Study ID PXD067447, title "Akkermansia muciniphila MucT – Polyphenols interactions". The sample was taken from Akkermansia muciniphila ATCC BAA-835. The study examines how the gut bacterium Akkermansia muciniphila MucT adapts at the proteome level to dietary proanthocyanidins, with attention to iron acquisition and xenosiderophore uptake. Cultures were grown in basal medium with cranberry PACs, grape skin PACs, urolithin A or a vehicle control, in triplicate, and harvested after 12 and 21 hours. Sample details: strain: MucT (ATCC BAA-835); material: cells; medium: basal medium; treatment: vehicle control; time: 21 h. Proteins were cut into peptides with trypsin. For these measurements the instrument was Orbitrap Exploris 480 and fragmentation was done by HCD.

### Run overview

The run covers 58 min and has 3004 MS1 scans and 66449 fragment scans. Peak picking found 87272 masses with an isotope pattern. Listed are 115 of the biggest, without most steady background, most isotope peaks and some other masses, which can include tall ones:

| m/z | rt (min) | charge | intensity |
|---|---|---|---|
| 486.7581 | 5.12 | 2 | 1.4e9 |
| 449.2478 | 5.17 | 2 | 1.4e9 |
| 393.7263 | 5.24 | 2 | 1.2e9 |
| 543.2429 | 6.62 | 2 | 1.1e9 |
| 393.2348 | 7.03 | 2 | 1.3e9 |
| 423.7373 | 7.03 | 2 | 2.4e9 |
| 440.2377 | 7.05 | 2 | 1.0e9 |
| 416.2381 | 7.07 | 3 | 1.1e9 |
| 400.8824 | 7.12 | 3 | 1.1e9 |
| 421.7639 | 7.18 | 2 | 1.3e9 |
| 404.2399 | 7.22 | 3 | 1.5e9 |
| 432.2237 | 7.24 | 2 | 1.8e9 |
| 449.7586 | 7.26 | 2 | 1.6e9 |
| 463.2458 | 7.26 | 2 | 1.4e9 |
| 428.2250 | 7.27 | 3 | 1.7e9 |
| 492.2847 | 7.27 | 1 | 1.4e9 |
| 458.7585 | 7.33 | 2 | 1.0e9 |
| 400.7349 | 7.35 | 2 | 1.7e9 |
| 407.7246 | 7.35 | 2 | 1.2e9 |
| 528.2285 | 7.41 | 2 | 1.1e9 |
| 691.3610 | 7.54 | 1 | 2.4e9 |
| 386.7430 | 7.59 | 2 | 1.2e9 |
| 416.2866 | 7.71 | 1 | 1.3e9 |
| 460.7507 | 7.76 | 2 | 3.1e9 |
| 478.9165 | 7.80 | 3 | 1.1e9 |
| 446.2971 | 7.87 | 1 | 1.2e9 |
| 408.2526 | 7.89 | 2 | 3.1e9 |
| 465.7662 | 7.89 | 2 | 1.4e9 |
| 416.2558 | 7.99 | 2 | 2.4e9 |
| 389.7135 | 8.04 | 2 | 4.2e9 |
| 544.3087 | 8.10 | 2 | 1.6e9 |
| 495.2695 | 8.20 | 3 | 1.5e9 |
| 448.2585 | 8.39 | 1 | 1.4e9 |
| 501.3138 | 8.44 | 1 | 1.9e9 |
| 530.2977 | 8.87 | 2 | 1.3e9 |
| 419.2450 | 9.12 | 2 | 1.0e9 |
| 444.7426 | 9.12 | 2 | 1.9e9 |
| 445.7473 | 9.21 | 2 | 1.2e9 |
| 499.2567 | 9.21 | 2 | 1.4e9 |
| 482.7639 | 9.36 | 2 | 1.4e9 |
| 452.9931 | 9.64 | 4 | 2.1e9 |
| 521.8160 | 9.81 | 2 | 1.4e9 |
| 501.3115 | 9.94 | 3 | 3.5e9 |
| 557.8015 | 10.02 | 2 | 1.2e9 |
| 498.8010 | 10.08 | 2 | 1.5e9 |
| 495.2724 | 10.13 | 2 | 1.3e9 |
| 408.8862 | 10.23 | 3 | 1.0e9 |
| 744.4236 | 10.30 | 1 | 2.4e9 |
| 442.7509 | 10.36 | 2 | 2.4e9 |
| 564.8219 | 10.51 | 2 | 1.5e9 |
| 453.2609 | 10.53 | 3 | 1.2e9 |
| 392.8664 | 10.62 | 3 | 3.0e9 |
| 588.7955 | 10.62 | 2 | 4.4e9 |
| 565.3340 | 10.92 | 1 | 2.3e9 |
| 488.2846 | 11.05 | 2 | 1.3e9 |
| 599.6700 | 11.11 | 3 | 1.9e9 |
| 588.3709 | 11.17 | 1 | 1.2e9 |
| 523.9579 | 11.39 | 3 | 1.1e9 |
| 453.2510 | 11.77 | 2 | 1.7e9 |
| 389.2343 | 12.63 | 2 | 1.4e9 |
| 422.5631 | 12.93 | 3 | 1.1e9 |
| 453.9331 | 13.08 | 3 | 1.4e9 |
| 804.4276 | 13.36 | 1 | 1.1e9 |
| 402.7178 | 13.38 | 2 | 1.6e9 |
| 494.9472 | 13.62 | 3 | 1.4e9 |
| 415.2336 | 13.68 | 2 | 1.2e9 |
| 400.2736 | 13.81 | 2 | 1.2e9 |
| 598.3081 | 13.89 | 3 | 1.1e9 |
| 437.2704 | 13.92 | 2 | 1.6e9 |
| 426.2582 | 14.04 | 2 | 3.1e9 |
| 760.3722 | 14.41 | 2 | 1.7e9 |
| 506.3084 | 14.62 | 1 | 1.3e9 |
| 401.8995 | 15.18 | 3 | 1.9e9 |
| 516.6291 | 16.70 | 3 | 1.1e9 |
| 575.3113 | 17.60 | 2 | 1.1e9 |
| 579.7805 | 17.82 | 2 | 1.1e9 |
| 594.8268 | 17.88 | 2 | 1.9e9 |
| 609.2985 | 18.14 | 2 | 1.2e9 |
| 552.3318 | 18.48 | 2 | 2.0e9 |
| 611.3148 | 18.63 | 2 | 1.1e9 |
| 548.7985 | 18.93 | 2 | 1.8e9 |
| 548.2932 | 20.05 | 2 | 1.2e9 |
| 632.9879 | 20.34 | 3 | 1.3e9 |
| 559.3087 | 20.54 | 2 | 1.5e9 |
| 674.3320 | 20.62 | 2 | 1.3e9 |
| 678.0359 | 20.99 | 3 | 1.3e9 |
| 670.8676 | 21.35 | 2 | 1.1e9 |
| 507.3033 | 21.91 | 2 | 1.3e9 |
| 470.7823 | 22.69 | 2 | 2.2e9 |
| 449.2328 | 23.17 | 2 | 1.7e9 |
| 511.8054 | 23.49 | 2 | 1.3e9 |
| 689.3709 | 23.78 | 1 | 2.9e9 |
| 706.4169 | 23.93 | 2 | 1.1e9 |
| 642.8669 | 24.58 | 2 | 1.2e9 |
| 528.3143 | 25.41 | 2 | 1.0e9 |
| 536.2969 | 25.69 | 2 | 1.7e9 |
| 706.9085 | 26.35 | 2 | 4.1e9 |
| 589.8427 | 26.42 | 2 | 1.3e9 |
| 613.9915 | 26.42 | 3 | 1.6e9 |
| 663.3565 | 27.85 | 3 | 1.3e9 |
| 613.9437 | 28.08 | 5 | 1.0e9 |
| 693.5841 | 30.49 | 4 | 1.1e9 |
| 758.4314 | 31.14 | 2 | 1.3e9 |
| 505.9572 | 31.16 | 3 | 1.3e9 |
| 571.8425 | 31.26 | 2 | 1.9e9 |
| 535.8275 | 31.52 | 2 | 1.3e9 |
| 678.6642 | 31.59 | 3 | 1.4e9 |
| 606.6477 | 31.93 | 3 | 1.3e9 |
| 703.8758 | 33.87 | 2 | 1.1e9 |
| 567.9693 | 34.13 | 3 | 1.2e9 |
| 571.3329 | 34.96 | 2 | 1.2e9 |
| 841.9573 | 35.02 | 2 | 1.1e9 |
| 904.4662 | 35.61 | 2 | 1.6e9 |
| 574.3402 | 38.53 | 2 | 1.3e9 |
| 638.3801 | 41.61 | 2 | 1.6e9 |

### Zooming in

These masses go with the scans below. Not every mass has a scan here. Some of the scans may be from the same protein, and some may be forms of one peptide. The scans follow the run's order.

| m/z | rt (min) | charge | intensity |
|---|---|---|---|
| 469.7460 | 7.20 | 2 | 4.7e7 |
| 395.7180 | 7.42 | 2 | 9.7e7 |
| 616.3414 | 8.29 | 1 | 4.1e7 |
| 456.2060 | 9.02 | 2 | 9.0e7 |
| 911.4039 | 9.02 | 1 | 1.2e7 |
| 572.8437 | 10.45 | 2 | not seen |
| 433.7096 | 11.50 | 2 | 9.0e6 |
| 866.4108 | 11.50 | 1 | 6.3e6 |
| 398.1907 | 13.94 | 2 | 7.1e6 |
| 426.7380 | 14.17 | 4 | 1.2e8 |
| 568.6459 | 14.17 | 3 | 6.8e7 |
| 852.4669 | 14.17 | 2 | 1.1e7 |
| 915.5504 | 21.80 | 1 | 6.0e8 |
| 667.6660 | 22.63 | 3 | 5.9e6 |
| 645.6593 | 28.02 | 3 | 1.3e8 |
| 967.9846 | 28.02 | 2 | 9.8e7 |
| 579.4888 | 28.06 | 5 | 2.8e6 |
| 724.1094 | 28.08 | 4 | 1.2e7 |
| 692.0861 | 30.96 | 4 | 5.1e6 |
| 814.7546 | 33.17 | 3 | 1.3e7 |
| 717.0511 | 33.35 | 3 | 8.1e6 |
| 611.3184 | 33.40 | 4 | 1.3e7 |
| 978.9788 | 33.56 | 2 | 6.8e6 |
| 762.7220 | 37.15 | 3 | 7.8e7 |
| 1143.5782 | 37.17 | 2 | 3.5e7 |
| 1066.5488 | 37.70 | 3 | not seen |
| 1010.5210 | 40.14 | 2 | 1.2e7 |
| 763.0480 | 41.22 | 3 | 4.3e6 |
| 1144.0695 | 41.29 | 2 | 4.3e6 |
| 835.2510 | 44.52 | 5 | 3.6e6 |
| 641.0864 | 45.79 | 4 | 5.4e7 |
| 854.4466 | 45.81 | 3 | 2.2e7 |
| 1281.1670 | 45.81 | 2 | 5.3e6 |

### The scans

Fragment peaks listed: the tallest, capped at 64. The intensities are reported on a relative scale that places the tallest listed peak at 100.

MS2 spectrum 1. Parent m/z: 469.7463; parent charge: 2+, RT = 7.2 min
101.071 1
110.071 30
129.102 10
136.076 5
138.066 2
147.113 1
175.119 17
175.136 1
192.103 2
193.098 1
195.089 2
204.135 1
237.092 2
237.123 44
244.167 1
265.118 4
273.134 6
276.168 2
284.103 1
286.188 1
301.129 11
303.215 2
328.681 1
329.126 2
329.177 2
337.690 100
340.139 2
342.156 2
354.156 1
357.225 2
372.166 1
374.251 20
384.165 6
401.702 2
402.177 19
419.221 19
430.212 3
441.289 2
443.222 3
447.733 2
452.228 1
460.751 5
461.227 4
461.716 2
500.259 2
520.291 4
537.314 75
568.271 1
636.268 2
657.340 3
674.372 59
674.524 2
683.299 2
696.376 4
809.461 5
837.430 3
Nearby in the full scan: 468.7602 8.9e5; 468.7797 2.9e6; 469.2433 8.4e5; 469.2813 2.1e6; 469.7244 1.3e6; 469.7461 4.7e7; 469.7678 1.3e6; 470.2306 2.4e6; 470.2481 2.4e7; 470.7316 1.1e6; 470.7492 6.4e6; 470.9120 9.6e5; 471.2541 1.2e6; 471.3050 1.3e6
Interpretation: TYHYAKR
Match confidence: firm
Source protein: Glycosyl hydrolase family 109 protein 1 (Amuc_0017, B2UL75)
Assigned peaks: imm H at 110.071; imm Y at 136.076; y1 at 175.119; a2 at 237.123; b2 at 265.118; internal-YH-CO at 273.134; y2-NH3 at 286.188; internal-YH at 301.129; y2 at 303.215; y5-NH3++ at 329.177; y5++ at 337.690; y3-NH3 at 357.225; internal-HYA at 372.166; y3 at 374.251; b3-H2O at 384.165; b3 at 402.177; y6++ at 419.221; prec-NH3++ at 461.227; internal-HYAK at 500.259; y4-NH3 at 520.291; y4 at 537.314; y5-NH3 at 657.340; y5 at 674.372; y6 at 837.430

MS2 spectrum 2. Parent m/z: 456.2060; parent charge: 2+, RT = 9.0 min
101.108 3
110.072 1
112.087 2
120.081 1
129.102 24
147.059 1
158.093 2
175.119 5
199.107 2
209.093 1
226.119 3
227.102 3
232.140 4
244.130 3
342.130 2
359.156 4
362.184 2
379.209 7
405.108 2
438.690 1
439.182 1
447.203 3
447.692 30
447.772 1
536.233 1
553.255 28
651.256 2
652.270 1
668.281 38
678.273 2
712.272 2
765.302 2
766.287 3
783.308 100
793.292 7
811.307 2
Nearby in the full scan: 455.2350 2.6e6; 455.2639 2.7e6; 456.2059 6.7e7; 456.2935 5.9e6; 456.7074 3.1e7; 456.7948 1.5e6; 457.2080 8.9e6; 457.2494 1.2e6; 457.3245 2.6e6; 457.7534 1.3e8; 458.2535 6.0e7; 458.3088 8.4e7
Interpretation: KDDC(pam)FGR
Match confidence: good
Source protein: Glycosyl hydrolase family 109 protein 1 (Amuc_0017, B2UL75)
Assigned peaks: a1 at 101.108; imm R-NH3 at 112.087; imm F at 120.081; y1-NH3 at 158.093; y1 at 175.119; b2-H2O at 226.119; b2-NH3 at 227.102; y2 at 232.140; b2 at 244.130; b3-NH3 at 342.130; b3 at 359.156; y3-NH3 at 362.184; y3 at 379.209; internal-DDC(pam) at 405.108; prec-H2O++ at 447.203; prec-NH3++ at 447.692; y4-NH3 at 536.233; y4 at 553.255; y5-NH3 at 651.256; y5 at 668.281; y6-H2O at 765.302; y6-NH3 at 766.287; y6 at 783.308

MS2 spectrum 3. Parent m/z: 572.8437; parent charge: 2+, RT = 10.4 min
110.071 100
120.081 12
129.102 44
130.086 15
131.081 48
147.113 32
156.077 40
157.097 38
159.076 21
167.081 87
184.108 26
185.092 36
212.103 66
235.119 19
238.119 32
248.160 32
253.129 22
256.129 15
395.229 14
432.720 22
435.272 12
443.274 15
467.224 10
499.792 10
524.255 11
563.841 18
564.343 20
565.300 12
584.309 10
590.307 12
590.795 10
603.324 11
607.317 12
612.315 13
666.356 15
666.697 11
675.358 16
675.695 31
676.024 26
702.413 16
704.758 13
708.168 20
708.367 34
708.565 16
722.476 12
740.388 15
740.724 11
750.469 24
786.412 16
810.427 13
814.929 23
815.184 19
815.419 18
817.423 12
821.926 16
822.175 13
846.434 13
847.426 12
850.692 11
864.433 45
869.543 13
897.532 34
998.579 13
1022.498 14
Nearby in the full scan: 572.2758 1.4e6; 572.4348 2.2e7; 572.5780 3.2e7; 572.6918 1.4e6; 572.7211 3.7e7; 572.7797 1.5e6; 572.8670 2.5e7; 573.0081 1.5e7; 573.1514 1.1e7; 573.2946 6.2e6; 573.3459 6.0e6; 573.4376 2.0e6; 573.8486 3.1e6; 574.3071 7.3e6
Interpretation: TGKRPPIFTK
Match confidence: firm
Source protein: Glycosyl hydrolase family 109 protein 1 (Amuc_0017, B2UL75)
Assigned peaks: imm F at 120.081; y1-H2O at 129.102; y1-NH3 at 130.086; a2 at 131.081; y1 at 147.113; b2 at 159.076; y2 at 248.160; y3 at 395.229; b4 at 443.274; b9++ at 499.792; prec-H2O++ at 563.841; prec-H2O++ M+1 at 564.343; y6 at 702.413; b7 at 750.469; b8 at 897.532; b9 at 998.579

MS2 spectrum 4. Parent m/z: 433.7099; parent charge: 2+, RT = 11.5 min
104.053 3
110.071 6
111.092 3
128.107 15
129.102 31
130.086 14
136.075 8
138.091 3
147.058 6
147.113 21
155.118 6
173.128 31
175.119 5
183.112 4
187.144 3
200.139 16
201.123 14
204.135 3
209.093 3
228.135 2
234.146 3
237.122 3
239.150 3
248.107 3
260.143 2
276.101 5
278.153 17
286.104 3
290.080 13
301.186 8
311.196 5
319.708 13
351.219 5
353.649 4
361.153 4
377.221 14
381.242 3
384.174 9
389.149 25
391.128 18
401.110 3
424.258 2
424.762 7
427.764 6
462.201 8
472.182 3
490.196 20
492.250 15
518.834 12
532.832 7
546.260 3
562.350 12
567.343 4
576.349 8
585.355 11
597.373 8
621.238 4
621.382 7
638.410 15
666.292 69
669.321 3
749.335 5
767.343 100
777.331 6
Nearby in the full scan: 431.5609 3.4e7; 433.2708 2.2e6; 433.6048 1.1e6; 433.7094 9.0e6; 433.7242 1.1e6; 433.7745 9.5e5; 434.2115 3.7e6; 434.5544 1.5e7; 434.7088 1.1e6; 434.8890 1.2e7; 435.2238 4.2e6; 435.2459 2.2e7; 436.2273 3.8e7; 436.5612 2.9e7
Interpretation: VTC(pam)DVMK
Match confidence: good
Source protein: Glycosyl hydrolase family 109 protein 1 (Amuc_0017, B2UL75)
Assigned peaks: imm M at 104.053; y1-H2O at 129.102; y1-NH3 at 130.086; y1 at 147.113; a2 at 173.128; b2-H2O at 183.112; b2 at 201.123; internal-TC(pam)-CO at 248.107; y2-H2O at 260.143; internal-TC(pam) at 276.101; y2 at 278.153; internal-C(pam)D at 290.080; y3 at 377.221; y6++ at 384.174; internal-C(pam)DV at 389.149; internal-TC(pam)D at 391.128; a4 at 462.201; b4-H2O at 472.182; b4 at 490.196; y4 at 492.250; y5 at 666.292; y6-H2O at 749.335; y6 at 767.343

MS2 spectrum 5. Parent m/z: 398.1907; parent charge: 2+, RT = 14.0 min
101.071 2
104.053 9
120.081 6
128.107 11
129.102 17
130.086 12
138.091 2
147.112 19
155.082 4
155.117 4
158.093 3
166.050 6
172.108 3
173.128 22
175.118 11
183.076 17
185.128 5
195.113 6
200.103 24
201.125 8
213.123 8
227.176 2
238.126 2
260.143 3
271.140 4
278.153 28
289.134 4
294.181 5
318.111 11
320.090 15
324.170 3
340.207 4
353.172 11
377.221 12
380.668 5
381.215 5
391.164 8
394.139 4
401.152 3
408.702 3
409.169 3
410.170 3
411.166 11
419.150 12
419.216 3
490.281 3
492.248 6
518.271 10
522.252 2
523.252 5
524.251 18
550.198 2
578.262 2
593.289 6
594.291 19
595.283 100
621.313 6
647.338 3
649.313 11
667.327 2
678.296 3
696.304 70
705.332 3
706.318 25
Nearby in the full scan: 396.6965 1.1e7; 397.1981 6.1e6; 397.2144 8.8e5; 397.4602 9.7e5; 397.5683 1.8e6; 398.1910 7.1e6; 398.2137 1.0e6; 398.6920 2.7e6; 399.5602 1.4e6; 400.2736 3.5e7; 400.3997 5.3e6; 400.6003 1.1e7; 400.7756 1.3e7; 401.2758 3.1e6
Compared with scan 4, the neutral mass is about 71.04 Da lighter. Shared peaks include that scan's b2, y1, y2, y3 and y4. Shifted by that mass: scan 4's y6 to 696.304.
Interpretation: VTCDVMK
Match confidence: firm
Source protein: Glycosyl hydrolase family 109 protein 1 (Amuc_0017, B2UL75)
Assigned peaks: imm M at 104.053; y1-H2O at 129.102; y1-NH3 at 130.086; y1 at 147.112; a2 at 173.128; b2 at 201.125; y2-H2O at 260.143; y2 at 278.153; internal-CDV at 318.111; internal-TCD at 320.090; y3 at 377.221; b4-H2O at 401.152; y4 at 492.248; y6-H2O at 678.296; y6 at 696.304
Probable second peptide in the scan: AQALCMR, 2+, precursor 396.70. Ions: y1 at 175.118; b2 at 200.103; b3 at 271.140; y3 at 409.169; y4 at 522.252; y5 at 593.289

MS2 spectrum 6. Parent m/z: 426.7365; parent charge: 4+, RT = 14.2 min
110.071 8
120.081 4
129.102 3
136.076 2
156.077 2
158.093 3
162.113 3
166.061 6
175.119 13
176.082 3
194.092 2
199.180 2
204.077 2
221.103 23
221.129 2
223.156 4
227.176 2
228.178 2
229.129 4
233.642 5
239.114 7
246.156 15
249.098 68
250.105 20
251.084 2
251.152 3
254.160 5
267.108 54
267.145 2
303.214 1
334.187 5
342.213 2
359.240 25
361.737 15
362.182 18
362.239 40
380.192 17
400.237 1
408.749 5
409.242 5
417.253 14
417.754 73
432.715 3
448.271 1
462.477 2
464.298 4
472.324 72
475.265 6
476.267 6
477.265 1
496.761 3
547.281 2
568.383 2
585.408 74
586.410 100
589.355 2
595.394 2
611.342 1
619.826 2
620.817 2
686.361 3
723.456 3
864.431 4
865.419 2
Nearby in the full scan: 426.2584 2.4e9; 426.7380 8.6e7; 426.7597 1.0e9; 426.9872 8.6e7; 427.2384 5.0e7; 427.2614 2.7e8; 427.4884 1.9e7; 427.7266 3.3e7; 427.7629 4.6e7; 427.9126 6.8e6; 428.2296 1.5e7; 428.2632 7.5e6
Interpretation: RPPIFTKGPEDYKR
Match confidence: good
Source protein: Glycosyl hydrolase family 109 protein 1 (Amuc_0017, B2UL75)
Assigned peaks: imm F at 120.081; imm Y at 136.076; y1-NH3 at 158.093; y1 at 175.119; y3++ at 233.642; b2 at 254.160; y2 at 303.214; b3-NH3 at 334.187; y7++ at 432.715; b4 at 464.298; y8++ at 496.761; y9++ at 547.281; b11++ at 619.826; y10++ at 620.817
Probable second peptide in the scan: EHILLAR, 2+, precursor 426.26. Ions: y2 at 246.156; b2 at 267.108; y3 at 359.240; b3 at 380.192; y4 at 472.324; y5 at 585.408

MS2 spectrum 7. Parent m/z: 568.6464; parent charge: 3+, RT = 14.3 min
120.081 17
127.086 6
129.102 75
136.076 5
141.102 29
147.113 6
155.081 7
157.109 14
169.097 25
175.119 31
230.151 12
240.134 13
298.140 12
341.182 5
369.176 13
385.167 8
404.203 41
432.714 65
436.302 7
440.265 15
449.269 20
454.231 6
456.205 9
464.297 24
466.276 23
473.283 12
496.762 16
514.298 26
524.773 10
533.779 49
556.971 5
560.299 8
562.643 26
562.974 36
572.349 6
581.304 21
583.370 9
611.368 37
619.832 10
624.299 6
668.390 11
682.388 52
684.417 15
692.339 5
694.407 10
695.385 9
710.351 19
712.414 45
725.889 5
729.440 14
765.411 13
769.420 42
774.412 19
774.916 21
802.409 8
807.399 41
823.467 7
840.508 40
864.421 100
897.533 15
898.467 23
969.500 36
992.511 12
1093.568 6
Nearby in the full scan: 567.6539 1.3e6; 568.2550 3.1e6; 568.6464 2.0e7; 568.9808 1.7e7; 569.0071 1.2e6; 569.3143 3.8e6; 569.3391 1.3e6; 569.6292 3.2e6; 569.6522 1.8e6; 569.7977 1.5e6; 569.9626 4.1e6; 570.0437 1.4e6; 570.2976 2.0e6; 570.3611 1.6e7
The same neutral mass as scan 6, in a different charge state and at about the same time. Recurring here: scan 6's b4, b11++, y1, y7++ and y8++.
Interpretation: RPPIFTKGPEDYKR
Match confidence: firm
Source protein: Glycosyl hydrolase family 109 protein 1 (Amuc_0017, B2UL75)
Assigned peaks: imm F at 120.081; internal-GP-CO at 127.086; imm Y at 136.076; internal-GP at 155.081; y1-H2O at 157.109; y1 at 175.119; internal-TK at 230.151; y6++ at 404.203; y7++ at 432.714; a4 at 436.302; b8-H2O++ at 440.265; b8++ at 449.269; b4 at 464.297; y3 at 466.276; y8++ at 496.762; prec-H2O+++ at 562.643; prec-NH3+++ at 562.974; y4 at 581.304; a5 at 583.370; b5 at 611.368; b11++ at 619.832; a6 at 684.417; y5-H2O at 692.339; b6-H2O at 694.407; b6-NH3 at 695.385; y5 at 710.351; b6 at 712.414; y12++ at 725.889; b13++ at 765.411; y13++ at 774.412; y13++ M+1 at 774.916; y6 at 807.399; b7 at 840.508; y7 at 864.421; b8 at 897.533; y8 at 992.511; y9 at 1093.568

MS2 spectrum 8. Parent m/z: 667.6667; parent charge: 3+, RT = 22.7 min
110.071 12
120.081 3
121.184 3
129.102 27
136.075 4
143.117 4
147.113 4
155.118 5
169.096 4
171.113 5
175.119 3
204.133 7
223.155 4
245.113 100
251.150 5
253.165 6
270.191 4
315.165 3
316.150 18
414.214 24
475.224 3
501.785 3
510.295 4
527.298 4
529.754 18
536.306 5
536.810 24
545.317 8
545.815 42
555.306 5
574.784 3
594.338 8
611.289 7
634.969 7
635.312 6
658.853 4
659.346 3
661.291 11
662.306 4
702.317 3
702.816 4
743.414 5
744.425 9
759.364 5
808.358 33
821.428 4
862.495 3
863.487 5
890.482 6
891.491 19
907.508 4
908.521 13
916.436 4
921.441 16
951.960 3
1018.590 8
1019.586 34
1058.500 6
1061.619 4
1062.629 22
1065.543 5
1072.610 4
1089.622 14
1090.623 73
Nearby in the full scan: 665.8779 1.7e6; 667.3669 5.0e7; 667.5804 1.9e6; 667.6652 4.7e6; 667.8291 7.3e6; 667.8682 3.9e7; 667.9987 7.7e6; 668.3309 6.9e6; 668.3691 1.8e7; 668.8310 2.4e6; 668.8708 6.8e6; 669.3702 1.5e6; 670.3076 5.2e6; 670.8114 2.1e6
Interpretation: VAGEKLGNGNYHEWIEGK
Match confidence: tentative
Source protein: Glycosyl hydrolase family 109 protein 1 (Amuc_0017, B2UL75), if the peptide is right
Assigned peaks: imm H at 110.071; y1-H2O at 129.102; imm Y at 136.075; a2 at 143.117; y1 at 147.113; b2 at 171.113; y2 at 204.133; y3-H2O at 315.165; y3-NH3 at 316.150; y12++ at 702.317; y12++ M+1 at 702.816
Probable second peptide in the scan: IYHIFGEGGGER, 2+, precursor 667.83. Ions: y1 at 175.119; b3 at 414.214; y5 at 475.224; b4 at 527.298; y7 at 661.291; y8 at 808.358; y9 at 921.441; y10 at 1058.500

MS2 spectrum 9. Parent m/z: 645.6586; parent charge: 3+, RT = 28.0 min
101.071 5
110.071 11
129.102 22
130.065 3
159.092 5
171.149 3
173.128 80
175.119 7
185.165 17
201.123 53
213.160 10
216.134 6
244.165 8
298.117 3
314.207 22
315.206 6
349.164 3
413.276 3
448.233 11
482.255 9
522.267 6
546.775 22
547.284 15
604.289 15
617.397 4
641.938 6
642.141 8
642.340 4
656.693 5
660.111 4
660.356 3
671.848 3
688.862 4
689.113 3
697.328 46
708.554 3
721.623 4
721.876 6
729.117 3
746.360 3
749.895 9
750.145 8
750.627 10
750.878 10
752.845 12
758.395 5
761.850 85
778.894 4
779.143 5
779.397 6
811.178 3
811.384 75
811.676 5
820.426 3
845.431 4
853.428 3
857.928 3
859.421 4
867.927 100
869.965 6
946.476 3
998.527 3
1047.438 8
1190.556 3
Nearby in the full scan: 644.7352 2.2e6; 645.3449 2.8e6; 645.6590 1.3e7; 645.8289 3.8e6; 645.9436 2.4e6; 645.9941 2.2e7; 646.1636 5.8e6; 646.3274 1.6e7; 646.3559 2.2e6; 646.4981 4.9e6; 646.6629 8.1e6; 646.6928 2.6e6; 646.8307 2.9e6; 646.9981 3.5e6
Interpretation: TVLVEWDETSPRPYSR
Match confidence: firm
Source protein: Glycosyl hydrolase family 109 protein 1 (Amuc_0017, B2UL75)
Assigned peaks: imm W at 159.092; a2 at 173.128; y1 at 175.119; internal-VL-CO at 185.165; b2 at 201.123; internal-VL at 213.160; b3 at 314.207; b4 at 413.276; y8++ at 482.255; y4 at 522.267; y9++ at 546.775; y10++ at 604.289; y5-H2O at 660.356; y11++ at 697.328; y12-H2O++ at 752.845; y6-NH3 at 758.395; y12++ at 761.850; y13++ at 811.384; y7-NH3 at 845.431; y14-NH3++ at 859.421; y14++ at 867.927; y8-NH3 at 946.476

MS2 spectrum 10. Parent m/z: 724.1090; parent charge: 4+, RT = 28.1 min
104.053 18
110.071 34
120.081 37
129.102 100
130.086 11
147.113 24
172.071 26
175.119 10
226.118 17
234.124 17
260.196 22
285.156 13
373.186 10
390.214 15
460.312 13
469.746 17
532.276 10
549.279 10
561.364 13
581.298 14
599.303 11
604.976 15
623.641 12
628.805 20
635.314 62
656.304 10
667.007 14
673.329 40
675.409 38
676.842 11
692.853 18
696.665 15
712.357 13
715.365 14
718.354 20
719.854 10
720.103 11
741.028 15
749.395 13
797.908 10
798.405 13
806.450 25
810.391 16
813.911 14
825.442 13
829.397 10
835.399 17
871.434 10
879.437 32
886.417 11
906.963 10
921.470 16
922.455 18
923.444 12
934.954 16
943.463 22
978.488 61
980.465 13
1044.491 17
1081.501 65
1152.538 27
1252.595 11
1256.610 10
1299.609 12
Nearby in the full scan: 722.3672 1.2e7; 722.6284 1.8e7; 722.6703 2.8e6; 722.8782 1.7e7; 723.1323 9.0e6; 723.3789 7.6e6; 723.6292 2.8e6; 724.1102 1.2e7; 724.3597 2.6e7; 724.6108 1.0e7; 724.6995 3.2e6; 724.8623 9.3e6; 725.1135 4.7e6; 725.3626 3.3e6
Interpretation: KNFPADHKWNKLDFACGDMNTSIIK
Match confidence: firm
Source protein: Glycosyl hydrolase family 109 protein 1 (Amuc_0017, B2UL75)
Assigned peaks: imm M at 104.053; imm H at 110.071; imm F at 120.081; y1-H2O at 129.102; y1-NH3 at 130.086; y1 at 147.113; b2-NH3 at 226.118; y2 at 260.196; b3-NH3 at 373.186; b3 at 390.214; y4 at 460.312; b8++ at 469.746; b13+++ at 532.276; internal-PADHK at 549.279; y5 at 561.364; b14+++ at 581.298; b15+++ at 604.976; b6-NH3 at 656.304; b6 at 673.329; y6 at 675.409; b18+++ at 696.665; prec-NH3++++ at 719.854; prec-NH3++++ M+1 at 720.103; y19+++ at 741.028; b13++ at 797.908; b13++ M+1 at 798.405; y7 at 806.450; b7 at 810.391; y22+++ at 835.399; b14++ at 871.434; b15++ at 906.963; y8 at 921.470; y24+++ at 922.455; y9 at 978.488; b18++ at 1044.491; y10 at 1081.501; y11 at 1152.538; y22++ at 1252.595; y12 at 1299.609

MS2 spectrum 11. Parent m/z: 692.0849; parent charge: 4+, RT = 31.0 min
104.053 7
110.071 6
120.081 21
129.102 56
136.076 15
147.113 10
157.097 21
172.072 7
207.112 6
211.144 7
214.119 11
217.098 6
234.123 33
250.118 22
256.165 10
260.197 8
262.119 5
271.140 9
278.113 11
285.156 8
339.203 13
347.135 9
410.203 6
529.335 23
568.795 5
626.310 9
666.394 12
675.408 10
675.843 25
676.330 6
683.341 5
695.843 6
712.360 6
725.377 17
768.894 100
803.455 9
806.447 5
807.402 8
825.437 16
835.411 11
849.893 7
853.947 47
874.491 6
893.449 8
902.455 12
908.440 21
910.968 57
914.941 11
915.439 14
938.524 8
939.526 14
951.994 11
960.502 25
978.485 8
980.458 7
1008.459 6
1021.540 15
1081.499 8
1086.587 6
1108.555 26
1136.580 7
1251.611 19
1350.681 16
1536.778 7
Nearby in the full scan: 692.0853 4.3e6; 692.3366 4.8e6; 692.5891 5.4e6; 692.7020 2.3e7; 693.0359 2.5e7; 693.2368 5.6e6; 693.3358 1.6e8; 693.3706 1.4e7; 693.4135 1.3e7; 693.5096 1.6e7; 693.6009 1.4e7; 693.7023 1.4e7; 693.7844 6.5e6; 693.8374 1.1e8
Against scan 10, this peptide measures about 128.10 Da lighter. The peaks in common include scan 10's y1, y2, y6, y7, y9, y10 and y22+++. Shifted by that mass, divided by the ion's charge: scan 10's b3 to 262.119 (b2 here), b14++ to 807.402 (b13++ here), b18++ to 980.458 (b17++ here).
Interpretation: NFPADHKWNKLDFACGDMNTSIIK
Match confidence: good
Source protein: Glycosyl hydrolase family 109 protein 1 (Amuc_0017, B2UL75)
Assigned peaks: imm M at 104.053; imm H at 110.071; imm F at 120.081; y1-H2O at 129.102; y1 at 147.113; a2 at 234.123; y2 at 260.197; b2 at 262.119; y6 at 675.408; y7 at 806.447; b13++ at 807.402; y22+++ at 835.411; y9 at 978.485; b17++ at 980.458; y10 at 1081.499
Probable second peptide in the scan: GVVNGISVVDDFAHHPTAIK, 3+, precursor 692.70. Ions: b2 at 157.097; b3 at 256.165; y5 at 529.335; y6 at 666.394; y7 at 803.455; y8 at 874.491; y10 at 1136.580; y11 at 1251.611; y12 at 1350.681; y14 at 1536.778

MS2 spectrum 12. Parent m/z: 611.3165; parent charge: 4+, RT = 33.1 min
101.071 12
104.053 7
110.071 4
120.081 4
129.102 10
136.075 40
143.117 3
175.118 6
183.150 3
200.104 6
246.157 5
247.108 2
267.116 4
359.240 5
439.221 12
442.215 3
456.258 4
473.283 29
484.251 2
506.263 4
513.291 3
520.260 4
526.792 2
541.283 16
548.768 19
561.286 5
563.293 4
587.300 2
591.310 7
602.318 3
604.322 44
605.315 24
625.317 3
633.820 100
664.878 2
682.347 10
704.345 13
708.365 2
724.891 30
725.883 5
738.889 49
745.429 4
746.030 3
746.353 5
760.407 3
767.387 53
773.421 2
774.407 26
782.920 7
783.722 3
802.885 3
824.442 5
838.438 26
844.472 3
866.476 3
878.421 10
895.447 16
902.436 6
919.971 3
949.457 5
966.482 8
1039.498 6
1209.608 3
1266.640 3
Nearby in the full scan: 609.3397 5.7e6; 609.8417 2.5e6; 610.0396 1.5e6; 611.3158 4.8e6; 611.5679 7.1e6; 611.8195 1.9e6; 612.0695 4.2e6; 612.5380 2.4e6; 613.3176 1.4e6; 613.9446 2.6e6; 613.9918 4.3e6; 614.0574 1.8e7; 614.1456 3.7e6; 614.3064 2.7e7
Interpretation: RNGNVYPTHGLGPIAQYMNLAR
Match confidence: firm
Source protein: Glycosyl hydrolase family 109 protein 1 (Amuc_0017, B2UL75)
Assigned peaks: imm Q at 101.071; imm M at 104.053; imm H at 110.071; imm Y at 136.075; y1 at 175.118; internal-AQ at 200.104; y2 at 246.157; y3 at 359.240; b4 at 442.215; y4-NH3 at 456.258; y4 at 473.283; a5 at 513.291; b9++ at 520.260; b5 at 541.283; b10++ at 548.768; internal-PTHGLG at 563.293; y5-NH3 at 587.300; y5 at 604.322; b11++ at 605.315; b12++ at 633.820; b13++ at 682.347; b6 at 704.345; b14++ at 738.889; y6 at 767.387; b15++ at 774.407; b16++ at 838.438; y7-NH3 at 878.421; y7 at 895.447; b17++ at 919.971; y8-NH3 at 949.457; y8 at 966.482; b9 at 1039.498; b11 at 1209.608; b12 at 1266.640

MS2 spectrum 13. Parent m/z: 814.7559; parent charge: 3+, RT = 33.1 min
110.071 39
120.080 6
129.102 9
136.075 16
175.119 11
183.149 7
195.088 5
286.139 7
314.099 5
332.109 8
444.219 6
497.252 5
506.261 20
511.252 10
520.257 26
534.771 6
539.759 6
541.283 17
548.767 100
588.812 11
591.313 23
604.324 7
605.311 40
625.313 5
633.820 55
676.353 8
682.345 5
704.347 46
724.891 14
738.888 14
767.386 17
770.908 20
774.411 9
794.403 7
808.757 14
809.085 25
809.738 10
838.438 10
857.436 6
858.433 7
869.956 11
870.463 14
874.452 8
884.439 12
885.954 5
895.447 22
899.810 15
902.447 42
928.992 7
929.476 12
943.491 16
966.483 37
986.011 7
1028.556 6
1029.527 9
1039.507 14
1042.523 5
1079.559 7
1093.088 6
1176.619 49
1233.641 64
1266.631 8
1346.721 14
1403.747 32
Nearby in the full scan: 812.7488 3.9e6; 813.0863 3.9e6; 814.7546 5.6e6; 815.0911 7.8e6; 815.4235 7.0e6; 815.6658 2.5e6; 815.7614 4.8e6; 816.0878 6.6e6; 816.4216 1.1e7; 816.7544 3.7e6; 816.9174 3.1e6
The same neutral mass as scan 12, at another charge and at about the same time. The peaks in common include that scan's b14++, b15++, b16++, y1, y5, y6, y7 and y8.
Interpretation: RNGNVYPTHGLGPIAQYMNLAR
Match confidence: firm
Source protein: Glycosyl hydrolase family 109 protein 1 (Amuc_0017, B2UL75)
Assigned peaks: imm H at 110.071; imm Y at 136.075; y1 at 175.119; internal-HG at 195.088; b9-H2O++ at 511.252; b9++ at 520.257; b10-H2O++ at 539.759; b5 at 541.283; b10++ at 548.767; y10++ at 588.812; y5 at 604.324; b11++ at 605.311; b12-NH3++ at 625.313; b12++ at 633.820; a6 at 676.353; b13++ at 682.345; b6 at 704.347; b14++ at 738.888; y6 at 767.386; y14++ at 770.908; b15++ at 774.411; prec-H2O+++ at 808.757; prec-NH3+++ at 809.085; b16++ at 838.438; y16++ at 869.956; y16++ M+1 at 870.463; a8 at 874.452; b8-H2O at 884.439; y7 at 895.447; b8 at 902.447; y8 at 966.483; b9 at 1039.507; y9 at 1079.559; y10 at 1176.619; y11 at 1233.641; b12 at 1266.631; y12 at 1346.721; y13 at 1403.747

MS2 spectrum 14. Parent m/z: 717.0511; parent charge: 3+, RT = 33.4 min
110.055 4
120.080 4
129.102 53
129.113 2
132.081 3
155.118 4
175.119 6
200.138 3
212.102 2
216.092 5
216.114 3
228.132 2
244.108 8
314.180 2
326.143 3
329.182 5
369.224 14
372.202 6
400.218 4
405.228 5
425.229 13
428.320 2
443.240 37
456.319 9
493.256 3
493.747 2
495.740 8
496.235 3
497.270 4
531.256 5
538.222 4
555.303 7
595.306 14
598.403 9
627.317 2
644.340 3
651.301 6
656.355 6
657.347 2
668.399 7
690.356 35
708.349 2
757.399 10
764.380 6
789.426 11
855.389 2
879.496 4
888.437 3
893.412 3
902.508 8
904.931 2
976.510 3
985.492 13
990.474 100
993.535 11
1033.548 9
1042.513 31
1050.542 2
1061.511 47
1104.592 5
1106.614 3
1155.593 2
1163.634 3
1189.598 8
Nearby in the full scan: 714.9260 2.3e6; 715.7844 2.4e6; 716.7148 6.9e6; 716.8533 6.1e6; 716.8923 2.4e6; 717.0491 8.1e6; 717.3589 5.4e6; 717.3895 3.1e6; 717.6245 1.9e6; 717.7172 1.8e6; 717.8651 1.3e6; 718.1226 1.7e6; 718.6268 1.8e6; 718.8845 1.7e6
Interpretation: KITIPDPNNIGPMTTWPPR at M+1
Match confidence: good
Source protein: Glycosyl hydrolase family 109 protein 1 (Amuc_0017, B2UL75)
Assigned peaks: imm R at 129.113; y1 at 175.119; internal-PNN at 326.143; y3 at 369.224; a4 at 428.320; b4 at 456.319; y8++ at 493.256; b9++ at 497.270; internal-PDPNN at 538.222; y4 at 555.303; y5 at 656.355; b6 at 668.399; y6 at 757.399; b8 at 879.496; y7 at 888.437; b9-NH3 at 976.510; y8 at 985.492; b9 at 993.535; y9 at 1042.513; b10 at 1106.614; y10 at 1155.593; b11 at 1163.634
Probable second peptide in the scan: TNLAMLVPPASYR, 2+, precursor 716.88. Ions: b3 at 329.182; b4 at 400.218; b5 at 531.256; b6 at 644.340; y6 at 690.356; y7 at 789.426; y8 at 902.508; y9 at 1033.548; y10 at 1104.592

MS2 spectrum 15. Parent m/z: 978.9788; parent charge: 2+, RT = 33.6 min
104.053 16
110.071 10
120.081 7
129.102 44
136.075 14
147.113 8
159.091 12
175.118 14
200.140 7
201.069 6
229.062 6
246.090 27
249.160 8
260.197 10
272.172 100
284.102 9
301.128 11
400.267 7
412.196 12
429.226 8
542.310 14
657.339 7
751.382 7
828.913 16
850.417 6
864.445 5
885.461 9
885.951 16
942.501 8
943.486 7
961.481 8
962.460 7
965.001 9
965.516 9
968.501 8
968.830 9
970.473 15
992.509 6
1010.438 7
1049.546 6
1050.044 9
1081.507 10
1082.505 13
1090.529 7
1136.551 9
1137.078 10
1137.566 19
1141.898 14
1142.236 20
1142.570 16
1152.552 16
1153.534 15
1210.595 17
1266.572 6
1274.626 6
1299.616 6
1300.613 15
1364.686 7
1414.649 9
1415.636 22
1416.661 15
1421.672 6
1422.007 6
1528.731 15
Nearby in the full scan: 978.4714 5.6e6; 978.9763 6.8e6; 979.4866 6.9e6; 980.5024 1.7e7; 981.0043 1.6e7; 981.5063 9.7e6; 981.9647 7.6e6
Interpretation: WNKLDFACGDMNTSIIK at M+1
Match confidence: good
Source protein: Glycosyl hydrolase family 109 protein 1 (Amuc_0017, B2UL75)
Assigned peaks: imm M at 104.053; imm F at 120.081; y1-H2O at 129.102; y1 at 147.113; imm W at 159.091; y2 at 260.197; b2-NH3 at 284.102; b2 at 301.128; b3-NH3 at 412.196; b3 at 429.226; b4 at 542.310; b5 at 657.339; y9-NH3 at 961.481; y10 at 1081.507; y10 M+1 at 1082.505; y11 at 1152.552; y12 at 1299.616; y12 M+1 at 1300.613; y13 at 1414.649

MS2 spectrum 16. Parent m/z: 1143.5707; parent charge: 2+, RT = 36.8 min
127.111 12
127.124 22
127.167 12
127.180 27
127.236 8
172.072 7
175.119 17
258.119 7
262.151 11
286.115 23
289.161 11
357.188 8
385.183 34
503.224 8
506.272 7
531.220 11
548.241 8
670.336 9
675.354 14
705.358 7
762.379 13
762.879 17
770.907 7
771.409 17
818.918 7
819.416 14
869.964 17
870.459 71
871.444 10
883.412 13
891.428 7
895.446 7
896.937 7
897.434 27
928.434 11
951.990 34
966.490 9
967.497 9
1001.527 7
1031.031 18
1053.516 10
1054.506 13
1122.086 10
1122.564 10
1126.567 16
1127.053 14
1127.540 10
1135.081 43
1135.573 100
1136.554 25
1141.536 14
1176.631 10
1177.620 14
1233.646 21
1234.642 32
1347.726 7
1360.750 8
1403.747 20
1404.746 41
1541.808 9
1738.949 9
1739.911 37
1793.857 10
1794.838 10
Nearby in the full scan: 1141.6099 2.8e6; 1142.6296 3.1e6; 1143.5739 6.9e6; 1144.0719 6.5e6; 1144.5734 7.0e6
Compared with scan 12, the neutral mass is about 156.11 Da lighter. Recurring here: that scan's y1, y7 and y8. Moved by the same mass: scan 12's b5 to 385.183 (b4 here), b6 to 548.241 (b5 here), b11 to 1053.516 (b10 here).
Interpretation: NGNVYPTHGLGPIAQYMNLAR
Match confidence: good
Source protein: Glycosyl hydrolase family 109 protein 1 (Amuc_0017, B2UL75)
Assigned peaks: b2 at 172.072; y1 at 175.119; a3 at 258.119; b3 at 286.115; a4 at 357.188; b4 at 385.183; internal-PTHGL at 506.272; b5-NH3 at 531.220; b5 at 548.241; y14++ at 770.907; y16++ at 869.964; b8 at 883.412; y7 at 895.446; y8 at 966.490; y8 M+1 at 967.497; b10 at 1053.516; prec-NH3++ at 1135.081; prec-NH3++ M+1 at 1135.573; y10 at 1176.631; y11 at 1233.646; y11 M+1 at 1234.642; y13 at 1403.747

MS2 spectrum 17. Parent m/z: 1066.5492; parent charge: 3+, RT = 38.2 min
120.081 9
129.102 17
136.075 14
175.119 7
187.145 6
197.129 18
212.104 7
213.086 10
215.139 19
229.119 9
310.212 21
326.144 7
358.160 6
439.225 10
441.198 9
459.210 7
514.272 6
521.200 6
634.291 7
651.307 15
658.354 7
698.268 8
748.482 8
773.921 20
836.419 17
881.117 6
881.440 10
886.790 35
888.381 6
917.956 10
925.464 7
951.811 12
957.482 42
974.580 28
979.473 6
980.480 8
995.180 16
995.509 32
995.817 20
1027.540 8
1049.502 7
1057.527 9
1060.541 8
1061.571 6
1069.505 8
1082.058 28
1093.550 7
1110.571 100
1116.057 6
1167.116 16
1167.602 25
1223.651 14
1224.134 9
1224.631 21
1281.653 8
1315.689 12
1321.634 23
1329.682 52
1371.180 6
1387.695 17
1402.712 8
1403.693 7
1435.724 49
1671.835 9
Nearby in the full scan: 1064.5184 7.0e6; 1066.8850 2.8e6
Interpretation: ITIPDPNNIGPMTTWPPRKPGAIYMGGFR
Match confidence: good
Source protein: Glycosyl hydrolase family 109 protein 1 (Amuc_0017, B2UL75)
Assigned peaks: imm F at 120.081; imm Y at 136.075; y1 at 175.119; a2 at 187.145; b2-H2O at 197.129; b2 at 215.139; b3-H2O at 310.212; y14++ at 773.921; y26+++ at 957.482; y27+++ at 995.180; y27+++ M+1 at 995.509; prec-H2O+++ at 1060.541; y19++ at 1082.058; y20++ at 1110.571; y21++ at 1167.116; y22++ at 1224.134; y22++ M+1 at 1224.631; y24++ at 1329.682; y26++ at 1435.724

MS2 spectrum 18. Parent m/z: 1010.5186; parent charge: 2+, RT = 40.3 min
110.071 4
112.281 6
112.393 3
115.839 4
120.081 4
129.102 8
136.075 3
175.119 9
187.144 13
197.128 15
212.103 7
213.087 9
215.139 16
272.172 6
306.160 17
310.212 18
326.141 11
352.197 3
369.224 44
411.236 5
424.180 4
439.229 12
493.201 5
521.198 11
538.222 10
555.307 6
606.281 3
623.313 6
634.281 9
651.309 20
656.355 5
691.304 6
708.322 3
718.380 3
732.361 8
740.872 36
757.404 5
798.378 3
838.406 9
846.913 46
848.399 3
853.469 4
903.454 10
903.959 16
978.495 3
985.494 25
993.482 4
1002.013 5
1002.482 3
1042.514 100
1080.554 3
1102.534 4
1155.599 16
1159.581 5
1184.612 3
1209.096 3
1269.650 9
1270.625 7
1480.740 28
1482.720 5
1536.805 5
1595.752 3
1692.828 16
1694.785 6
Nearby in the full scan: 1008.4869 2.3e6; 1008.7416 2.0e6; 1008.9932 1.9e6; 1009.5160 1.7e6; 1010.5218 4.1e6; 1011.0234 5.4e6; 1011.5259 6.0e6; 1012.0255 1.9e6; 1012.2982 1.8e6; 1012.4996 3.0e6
Against scan 17, the neutral mass is about 1177.60 Da lighter. The peaks in common include scan 17's b2 and y1. Moved by the same mass, divided by the ion's charge: that scan's y24++ to 740.872 (y13++ here), y26++ to 846.913 (y15++ here).
Interpretation: ITIPDPNNIGPMTTWPPR
Match confidence: firm
Source protein: Glycosyl hydrolase family 109 protein 1 (Amuc_0017, B2UL75)
Assigned peaks: y1 at 175.119; a2 at 187.144; b2-H2O at 197.128; internal-PN at 212.103; internal-PD at 213.087; b2 at 215.139; y2 at 272.172; b3-H2O at 310.212; y3-NH3 at 352.197; y3 at 369.224; internal-PDPN at 424.180; internal-PNNI at 439.229; internal-PDPNN at 538.222; y4 at 555.307; internal-PDPNNI at 651.309; y5 at 656.355; y13-NH3++ at 732.361; y13++ at 740.872; y6 at 757.404; y15-NH3++ at 838.406; y15++ at 846.913; y16++ at 903.454; y16++ M+1 at 903.959; y8 at 985.494; prec-NH3++ at 1002.013; y9 at 1042.514; y10 at 1155.599; y11 at 1269.650; y13 at 1480.740; y14 at 1595.752; y15 at 1692.828

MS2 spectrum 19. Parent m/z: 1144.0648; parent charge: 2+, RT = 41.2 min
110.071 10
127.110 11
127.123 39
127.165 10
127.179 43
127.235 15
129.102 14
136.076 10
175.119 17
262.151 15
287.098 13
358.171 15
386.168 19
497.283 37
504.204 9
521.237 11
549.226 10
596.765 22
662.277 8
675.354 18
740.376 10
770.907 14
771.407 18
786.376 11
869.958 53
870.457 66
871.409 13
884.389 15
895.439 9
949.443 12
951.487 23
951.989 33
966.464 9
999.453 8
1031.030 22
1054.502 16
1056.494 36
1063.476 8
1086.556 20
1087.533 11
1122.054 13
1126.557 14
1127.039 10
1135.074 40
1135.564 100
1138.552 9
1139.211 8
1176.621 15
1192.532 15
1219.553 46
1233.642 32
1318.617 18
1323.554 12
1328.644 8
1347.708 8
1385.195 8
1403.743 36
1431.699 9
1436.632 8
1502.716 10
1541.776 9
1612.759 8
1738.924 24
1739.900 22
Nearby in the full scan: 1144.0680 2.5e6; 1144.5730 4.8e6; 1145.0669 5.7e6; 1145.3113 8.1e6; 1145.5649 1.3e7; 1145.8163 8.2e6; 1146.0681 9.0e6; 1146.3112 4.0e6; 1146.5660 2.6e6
Relative to scan 16, the neutral mass is about 0.99 Da heavier. Shared peaks include scan 16's y1, y7, y10, y11, y13, y14++ and y16++. Moved by the same mass: scan 16's b3 to 287.098, b4 to 386.168, b5 to 549.226, b8 to 884.389, b10 to 1054.502.
Interpretation: N(deam)GNVYPTHGLGPIAQYMNLAR
Match confidence: firm
Source protein: Glycosyl hydrolase family 109 protein 1 (Amuc_0017, B2UL75)
Assigned peaks: imm H at 110.071; imm Y at 136.076; y1 at 175.119; b3 at 287.098; a4 at 358.171; b4 at 386.168; a5 at 521.237; b5 at 549.226; y14++ at 770.907; y14++ M+1 at 771.407; y16++ at 869.958; y16++ M+1 at 870.457; b8 at 884.389; y7 at 895.439; y17++ at 951.487; y17++ M+1 at 951.989; b10 at 1054.502; y20++ at 1086.556; prec-H2O++ at 1135.074; prec-NH3++ at 1135.564; y10 at 1176.621; y11 at 1233.642; y13 at 1403.743; y16 at 1738.924

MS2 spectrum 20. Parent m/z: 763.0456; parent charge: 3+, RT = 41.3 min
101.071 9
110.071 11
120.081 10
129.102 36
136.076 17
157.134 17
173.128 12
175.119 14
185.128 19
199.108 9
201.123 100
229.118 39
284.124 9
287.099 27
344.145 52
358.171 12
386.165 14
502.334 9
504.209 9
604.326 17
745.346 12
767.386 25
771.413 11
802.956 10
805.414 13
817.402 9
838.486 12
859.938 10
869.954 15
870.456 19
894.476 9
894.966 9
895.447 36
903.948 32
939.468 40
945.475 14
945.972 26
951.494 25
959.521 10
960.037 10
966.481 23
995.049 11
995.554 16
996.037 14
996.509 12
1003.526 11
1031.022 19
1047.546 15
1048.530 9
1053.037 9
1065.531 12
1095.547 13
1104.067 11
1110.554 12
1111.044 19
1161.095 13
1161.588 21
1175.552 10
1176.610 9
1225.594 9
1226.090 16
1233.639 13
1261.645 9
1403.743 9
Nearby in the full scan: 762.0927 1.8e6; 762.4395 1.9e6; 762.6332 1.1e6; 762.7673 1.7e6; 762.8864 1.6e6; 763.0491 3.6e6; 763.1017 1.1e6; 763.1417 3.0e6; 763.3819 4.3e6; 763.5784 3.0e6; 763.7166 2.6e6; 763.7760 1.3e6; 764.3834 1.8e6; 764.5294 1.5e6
Same neutral mass as scan 19, at another charge and at about the same time. Recurring here: scan 19's b4, y1, y7, y10, y11, y13, y16++ and y17++.
Interpretation: N(deam)GNVYPTHGLGPIAQYMNLAR
Match confidence: good
Not ruled out: NGN(deam)VYPTHGLGPIAQYMNLAR (speculative)
Too few site-determining ions to place the modification firmly.
Source protein: Glycosyl hydrolase family 109 protein 1 (Amuc_0017, B2UL75)
Assigned peaks, assuming the first: imm Q at 101.071; imm H at 110.071; imm Y at 136.076; y1 at 175.119; b3 at 287.099; a4 at 358.171; b4 at 386.165; y5 at 604.326; y6 at 767.386; y16++ at 869.954; y16++ M+1 at 870.456; y7 at 895.447; y17++ at 951.494; y8 at 966.481; y10 at 1176.610; y11 at 1233.639; y13 at 1403.743

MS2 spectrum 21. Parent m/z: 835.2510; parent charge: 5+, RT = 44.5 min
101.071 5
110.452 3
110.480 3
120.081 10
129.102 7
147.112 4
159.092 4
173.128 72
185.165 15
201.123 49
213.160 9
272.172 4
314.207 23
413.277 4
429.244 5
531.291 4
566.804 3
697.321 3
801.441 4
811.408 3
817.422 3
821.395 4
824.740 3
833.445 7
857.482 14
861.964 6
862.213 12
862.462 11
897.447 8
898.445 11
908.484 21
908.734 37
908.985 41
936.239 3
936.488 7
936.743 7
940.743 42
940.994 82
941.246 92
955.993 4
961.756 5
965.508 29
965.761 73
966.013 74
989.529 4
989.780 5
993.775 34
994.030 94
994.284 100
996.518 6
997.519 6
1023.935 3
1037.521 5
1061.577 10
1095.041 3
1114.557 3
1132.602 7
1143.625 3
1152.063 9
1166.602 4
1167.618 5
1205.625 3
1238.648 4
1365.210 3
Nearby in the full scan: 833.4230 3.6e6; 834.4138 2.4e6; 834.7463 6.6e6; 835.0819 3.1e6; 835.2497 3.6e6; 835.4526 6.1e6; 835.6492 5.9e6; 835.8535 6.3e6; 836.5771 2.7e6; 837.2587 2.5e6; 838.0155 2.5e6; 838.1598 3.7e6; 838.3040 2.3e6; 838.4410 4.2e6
Compared with scan 9, the neutral mass is about 2237.26 Da heavier. Shared peaks include that scan's b2, b3 and b4.
Interpretation: TVLVEWDETSPRPYSRLNLIQGTLGTLAGFPTRVAGEK
Match confidence: tentative
Source protein: Glycosyl hydrolase family 109 protein 1 (Amuc_0017, B2UL75), if the peptide is right
Assigned peaks: imm Q at 101.071; imm F at 120.081; y1-H2O at 129.102; y1 at 147.112; imm W at 159.092; a2 at 173.128; b2 at 201.123; b3 at 314.207; b4 at 413.277; y8++ at 429.244; y10++ at 531.291; y11++ at 566.804; b21+++ at 833.445; y8 at 857.482; y10 at 1061.577; y11 at 1132.602

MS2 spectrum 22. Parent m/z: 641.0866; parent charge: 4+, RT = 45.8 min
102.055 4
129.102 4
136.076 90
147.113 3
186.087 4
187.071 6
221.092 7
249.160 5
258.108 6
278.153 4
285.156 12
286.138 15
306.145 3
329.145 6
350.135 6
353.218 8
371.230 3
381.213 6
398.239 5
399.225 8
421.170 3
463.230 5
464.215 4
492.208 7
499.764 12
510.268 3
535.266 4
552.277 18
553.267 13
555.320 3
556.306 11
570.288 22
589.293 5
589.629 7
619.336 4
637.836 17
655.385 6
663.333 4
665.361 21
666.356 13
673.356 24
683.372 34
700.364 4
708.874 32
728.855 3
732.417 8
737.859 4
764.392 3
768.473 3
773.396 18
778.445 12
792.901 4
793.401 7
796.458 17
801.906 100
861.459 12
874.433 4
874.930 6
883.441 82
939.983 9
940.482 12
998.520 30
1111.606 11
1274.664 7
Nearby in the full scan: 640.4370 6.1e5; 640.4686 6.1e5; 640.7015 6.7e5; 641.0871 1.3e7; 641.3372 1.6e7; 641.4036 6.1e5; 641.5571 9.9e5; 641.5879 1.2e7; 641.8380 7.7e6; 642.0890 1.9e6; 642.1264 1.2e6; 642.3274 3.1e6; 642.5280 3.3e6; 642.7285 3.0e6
Interpretation: QGVIGDLLYGEAAYIHELRGQMK
Match confidence: firm
Source protein: Glycosyl hydrolase family 109 protein 1 (Amuc_0017, B2UL75)
Assigned peaks: imm E at 102.055; y1-H2O at 129.102; imm Y at 136.076; y1 at 147.113; b2 at 186.087; internal-GE at 187.071; internal-YG at 221.092; internal-GEA at 258.108; y2 at 278.153; b3 at 285.156; internal-IGD at 286.138; internal-AAY at 306.145; internal-GEAA at 329.145; internal-YGE at 350.135; b4-NH3 at 381.213; b4 at 398.239; internal-IGDL at 399.225; internal-YGEA at 421.170; y4 at 463.230; y8++ at 499.764; b6-H2O at 552.277; b6-NH3 at 553.267; y9++ at 556.306; b6 at 570.288; y15+++ at 589.293; y15+++ M+1 at 589.629; y5 at 619.336; y10++ at 637.836; b7-H2O at 665.361; y11++ at 673.356; b7 at 683.372; b19+++ at 700.364; y12++ at 708.874; y6 at 732.417; y13-H2O++ at 764.392; y13++ at 773.396; b8-H2O at 778.445; y14-H2O++ at 792.901; y14-NH3++ at 793.401; b8 at 796.458; y14++ at 801.906; y7 at 861.459; y15-H2O++ at 874.433; y15-NH3++ at 874.930; y15++ at 883.441; y16++ at 939.983; y16++ M+1 at 940.482; y8 at 998.520; y9 at 1111.606; y10 at 1274.664

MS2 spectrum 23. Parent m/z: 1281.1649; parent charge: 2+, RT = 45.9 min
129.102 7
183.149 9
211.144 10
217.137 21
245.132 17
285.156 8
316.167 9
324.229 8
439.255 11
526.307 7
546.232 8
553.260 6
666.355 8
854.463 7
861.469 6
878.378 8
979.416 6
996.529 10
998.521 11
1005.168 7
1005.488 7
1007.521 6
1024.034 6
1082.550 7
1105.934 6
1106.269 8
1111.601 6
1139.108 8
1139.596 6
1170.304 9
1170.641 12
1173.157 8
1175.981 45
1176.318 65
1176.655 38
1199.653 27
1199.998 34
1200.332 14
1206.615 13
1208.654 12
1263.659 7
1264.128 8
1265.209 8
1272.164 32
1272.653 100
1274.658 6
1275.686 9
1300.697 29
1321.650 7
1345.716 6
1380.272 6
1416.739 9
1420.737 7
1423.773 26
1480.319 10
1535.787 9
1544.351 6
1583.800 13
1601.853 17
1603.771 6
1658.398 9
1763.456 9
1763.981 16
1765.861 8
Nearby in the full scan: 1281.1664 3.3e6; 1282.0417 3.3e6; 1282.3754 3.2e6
Same neutral mass as scan 22, in a different charge state and at about the same time. Recurring here: scan 22's b3, y7, y8, y9 and y10.
Interpretation: QGVIGDLLYGEAAYIHELRGQMK
Match confidence: good
Source protein: Glycosyl hydrolase family 109 protein 1 (Amuc_0017, B2UL75)
Assigned peaks: y1-H2O at 129.102; b3 at 285.156; b6-NH3 at 553.260; b7-NH3 at 666.355; y7 at 861.469; y17++ at 996.529; y8 at 998.521; y19++ at 1082.550; y9 at 1111.601; y20++ at 1139.108; prec-H2O++ at 1272.164; prec-NH3++ at 1272.653; y10 at 1274.658; y11 at 1345.716; y12 at 1416.739; y15 at 1765.861

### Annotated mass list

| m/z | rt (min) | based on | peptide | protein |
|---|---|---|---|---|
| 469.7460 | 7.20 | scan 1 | TYHYAKR | Amuc_0017 |
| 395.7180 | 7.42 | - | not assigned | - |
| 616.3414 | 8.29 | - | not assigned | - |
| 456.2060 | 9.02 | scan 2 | KDDC(pam)FGR | Amuc_0017 |
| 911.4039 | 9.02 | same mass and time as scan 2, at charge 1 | KDDC(pam)FGR | Amuc_0017 |
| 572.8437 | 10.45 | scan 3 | TGKRPPIFTK | Amuc_0017 |
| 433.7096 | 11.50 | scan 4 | VTC(pam)DVMK | Amuc_0017 |
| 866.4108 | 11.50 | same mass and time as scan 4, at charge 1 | VTC(pam)DVMK | Amuc_0017 |
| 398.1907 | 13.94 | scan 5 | VTCDVMK | Amuc_0017 |
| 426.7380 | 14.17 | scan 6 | RPPIFTKGPEDYKR | Amuc_0017 |
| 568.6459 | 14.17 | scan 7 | RPPIFTKGPEDYKR | Amuc_0017 |
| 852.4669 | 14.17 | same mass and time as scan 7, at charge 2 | RPPIFTKGPEDYKR | Amuc_0017 |
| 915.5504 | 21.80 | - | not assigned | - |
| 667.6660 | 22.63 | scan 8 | VAGEKLGNGNYHEWIEGK (uncertain) | Amuc_0017, if the peptide is right |
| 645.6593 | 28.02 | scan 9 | TVLVEWDETSPRPYSR | Amuc_0017 |
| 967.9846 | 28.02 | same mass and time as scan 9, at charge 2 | TVLVEWDETSPRPYSR | Amuc_0017 |
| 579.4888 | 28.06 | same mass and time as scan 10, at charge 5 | KNFPADHKWNKLDFACGDMNTSIIK | Amuc_0017 |
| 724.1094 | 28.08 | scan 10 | KNFPADHKWNKLDFACGDMNTSIIK | Amuc_0017 |
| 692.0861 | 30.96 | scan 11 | NFPADHKWNKLDFACGDMNTSIIK | Amuc_0017 |
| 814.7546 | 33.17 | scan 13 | RNGNVYPTHGLGPIAQYMNLAR | Amuc_0017 |
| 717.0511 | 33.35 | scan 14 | KITIPDPNNIGPMTTWPPR at M+1 | Amuc_0017 |
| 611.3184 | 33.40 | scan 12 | RNGNVYPTHGLGPIAQYMNLAR | Amuc_0017 |
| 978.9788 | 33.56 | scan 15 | WNKLDFACGDMNTSIIK at M+1 | Amuc_0017 |
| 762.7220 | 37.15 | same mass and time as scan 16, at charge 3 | NGNVYPTHGLGPIAQYMNLAR | Amuc_0017 |
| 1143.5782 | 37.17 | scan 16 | NGNVYPTHGLGPIAQYMNLAR | Amuc_0017 |
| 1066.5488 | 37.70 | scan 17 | ITIPDPNNIGPMTTWPPRKPGAIYMGGFR | Amuc_0017 |
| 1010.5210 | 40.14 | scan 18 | ITIPDPNNIGPMTTWPPR | Amuc_0017 |
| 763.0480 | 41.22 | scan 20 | N(deam)GNVYPTHGLGPIAQYMNLAR (site uncertain) | Amuc_0017 |
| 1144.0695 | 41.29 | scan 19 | N(deam)GNVYPTHGLGPIAQYMNLAR | Amuc_0017 |
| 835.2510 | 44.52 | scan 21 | TVLVEWDETSPRPYSRLNLIQGTLGTLAGFPTRVAGEK (uncertain) | Amuc_0017, if the peptide is right |
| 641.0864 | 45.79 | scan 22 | QGVIGDLLYGEAAYIHELRGQMK | Amuc_0017 |
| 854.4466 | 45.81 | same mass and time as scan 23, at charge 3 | QGVIGDLLYGEAAYIHELRGQMK | Amuc_0017 |
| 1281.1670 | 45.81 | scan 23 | QGVIGDLLYGEAAYIHELRGQMK | Amuc_0017 |

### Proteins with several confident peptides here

- Scans 1, 2, 3, 4, 5, 6, 7, 9, 10, 11, 12, 13, 14, 15, 16, 17, 18, 19, 20, 22 and 23: 15 peptides of Glycosyl hydrolase family 109 protein 1 (Amuc_0017, B2UL75). These scans cover residues 39-68, 123-139, 161-167, 220-242, 253-287, 304-328 and 334-349 of its 481 residues. Scans 8 and 21 may belong here too.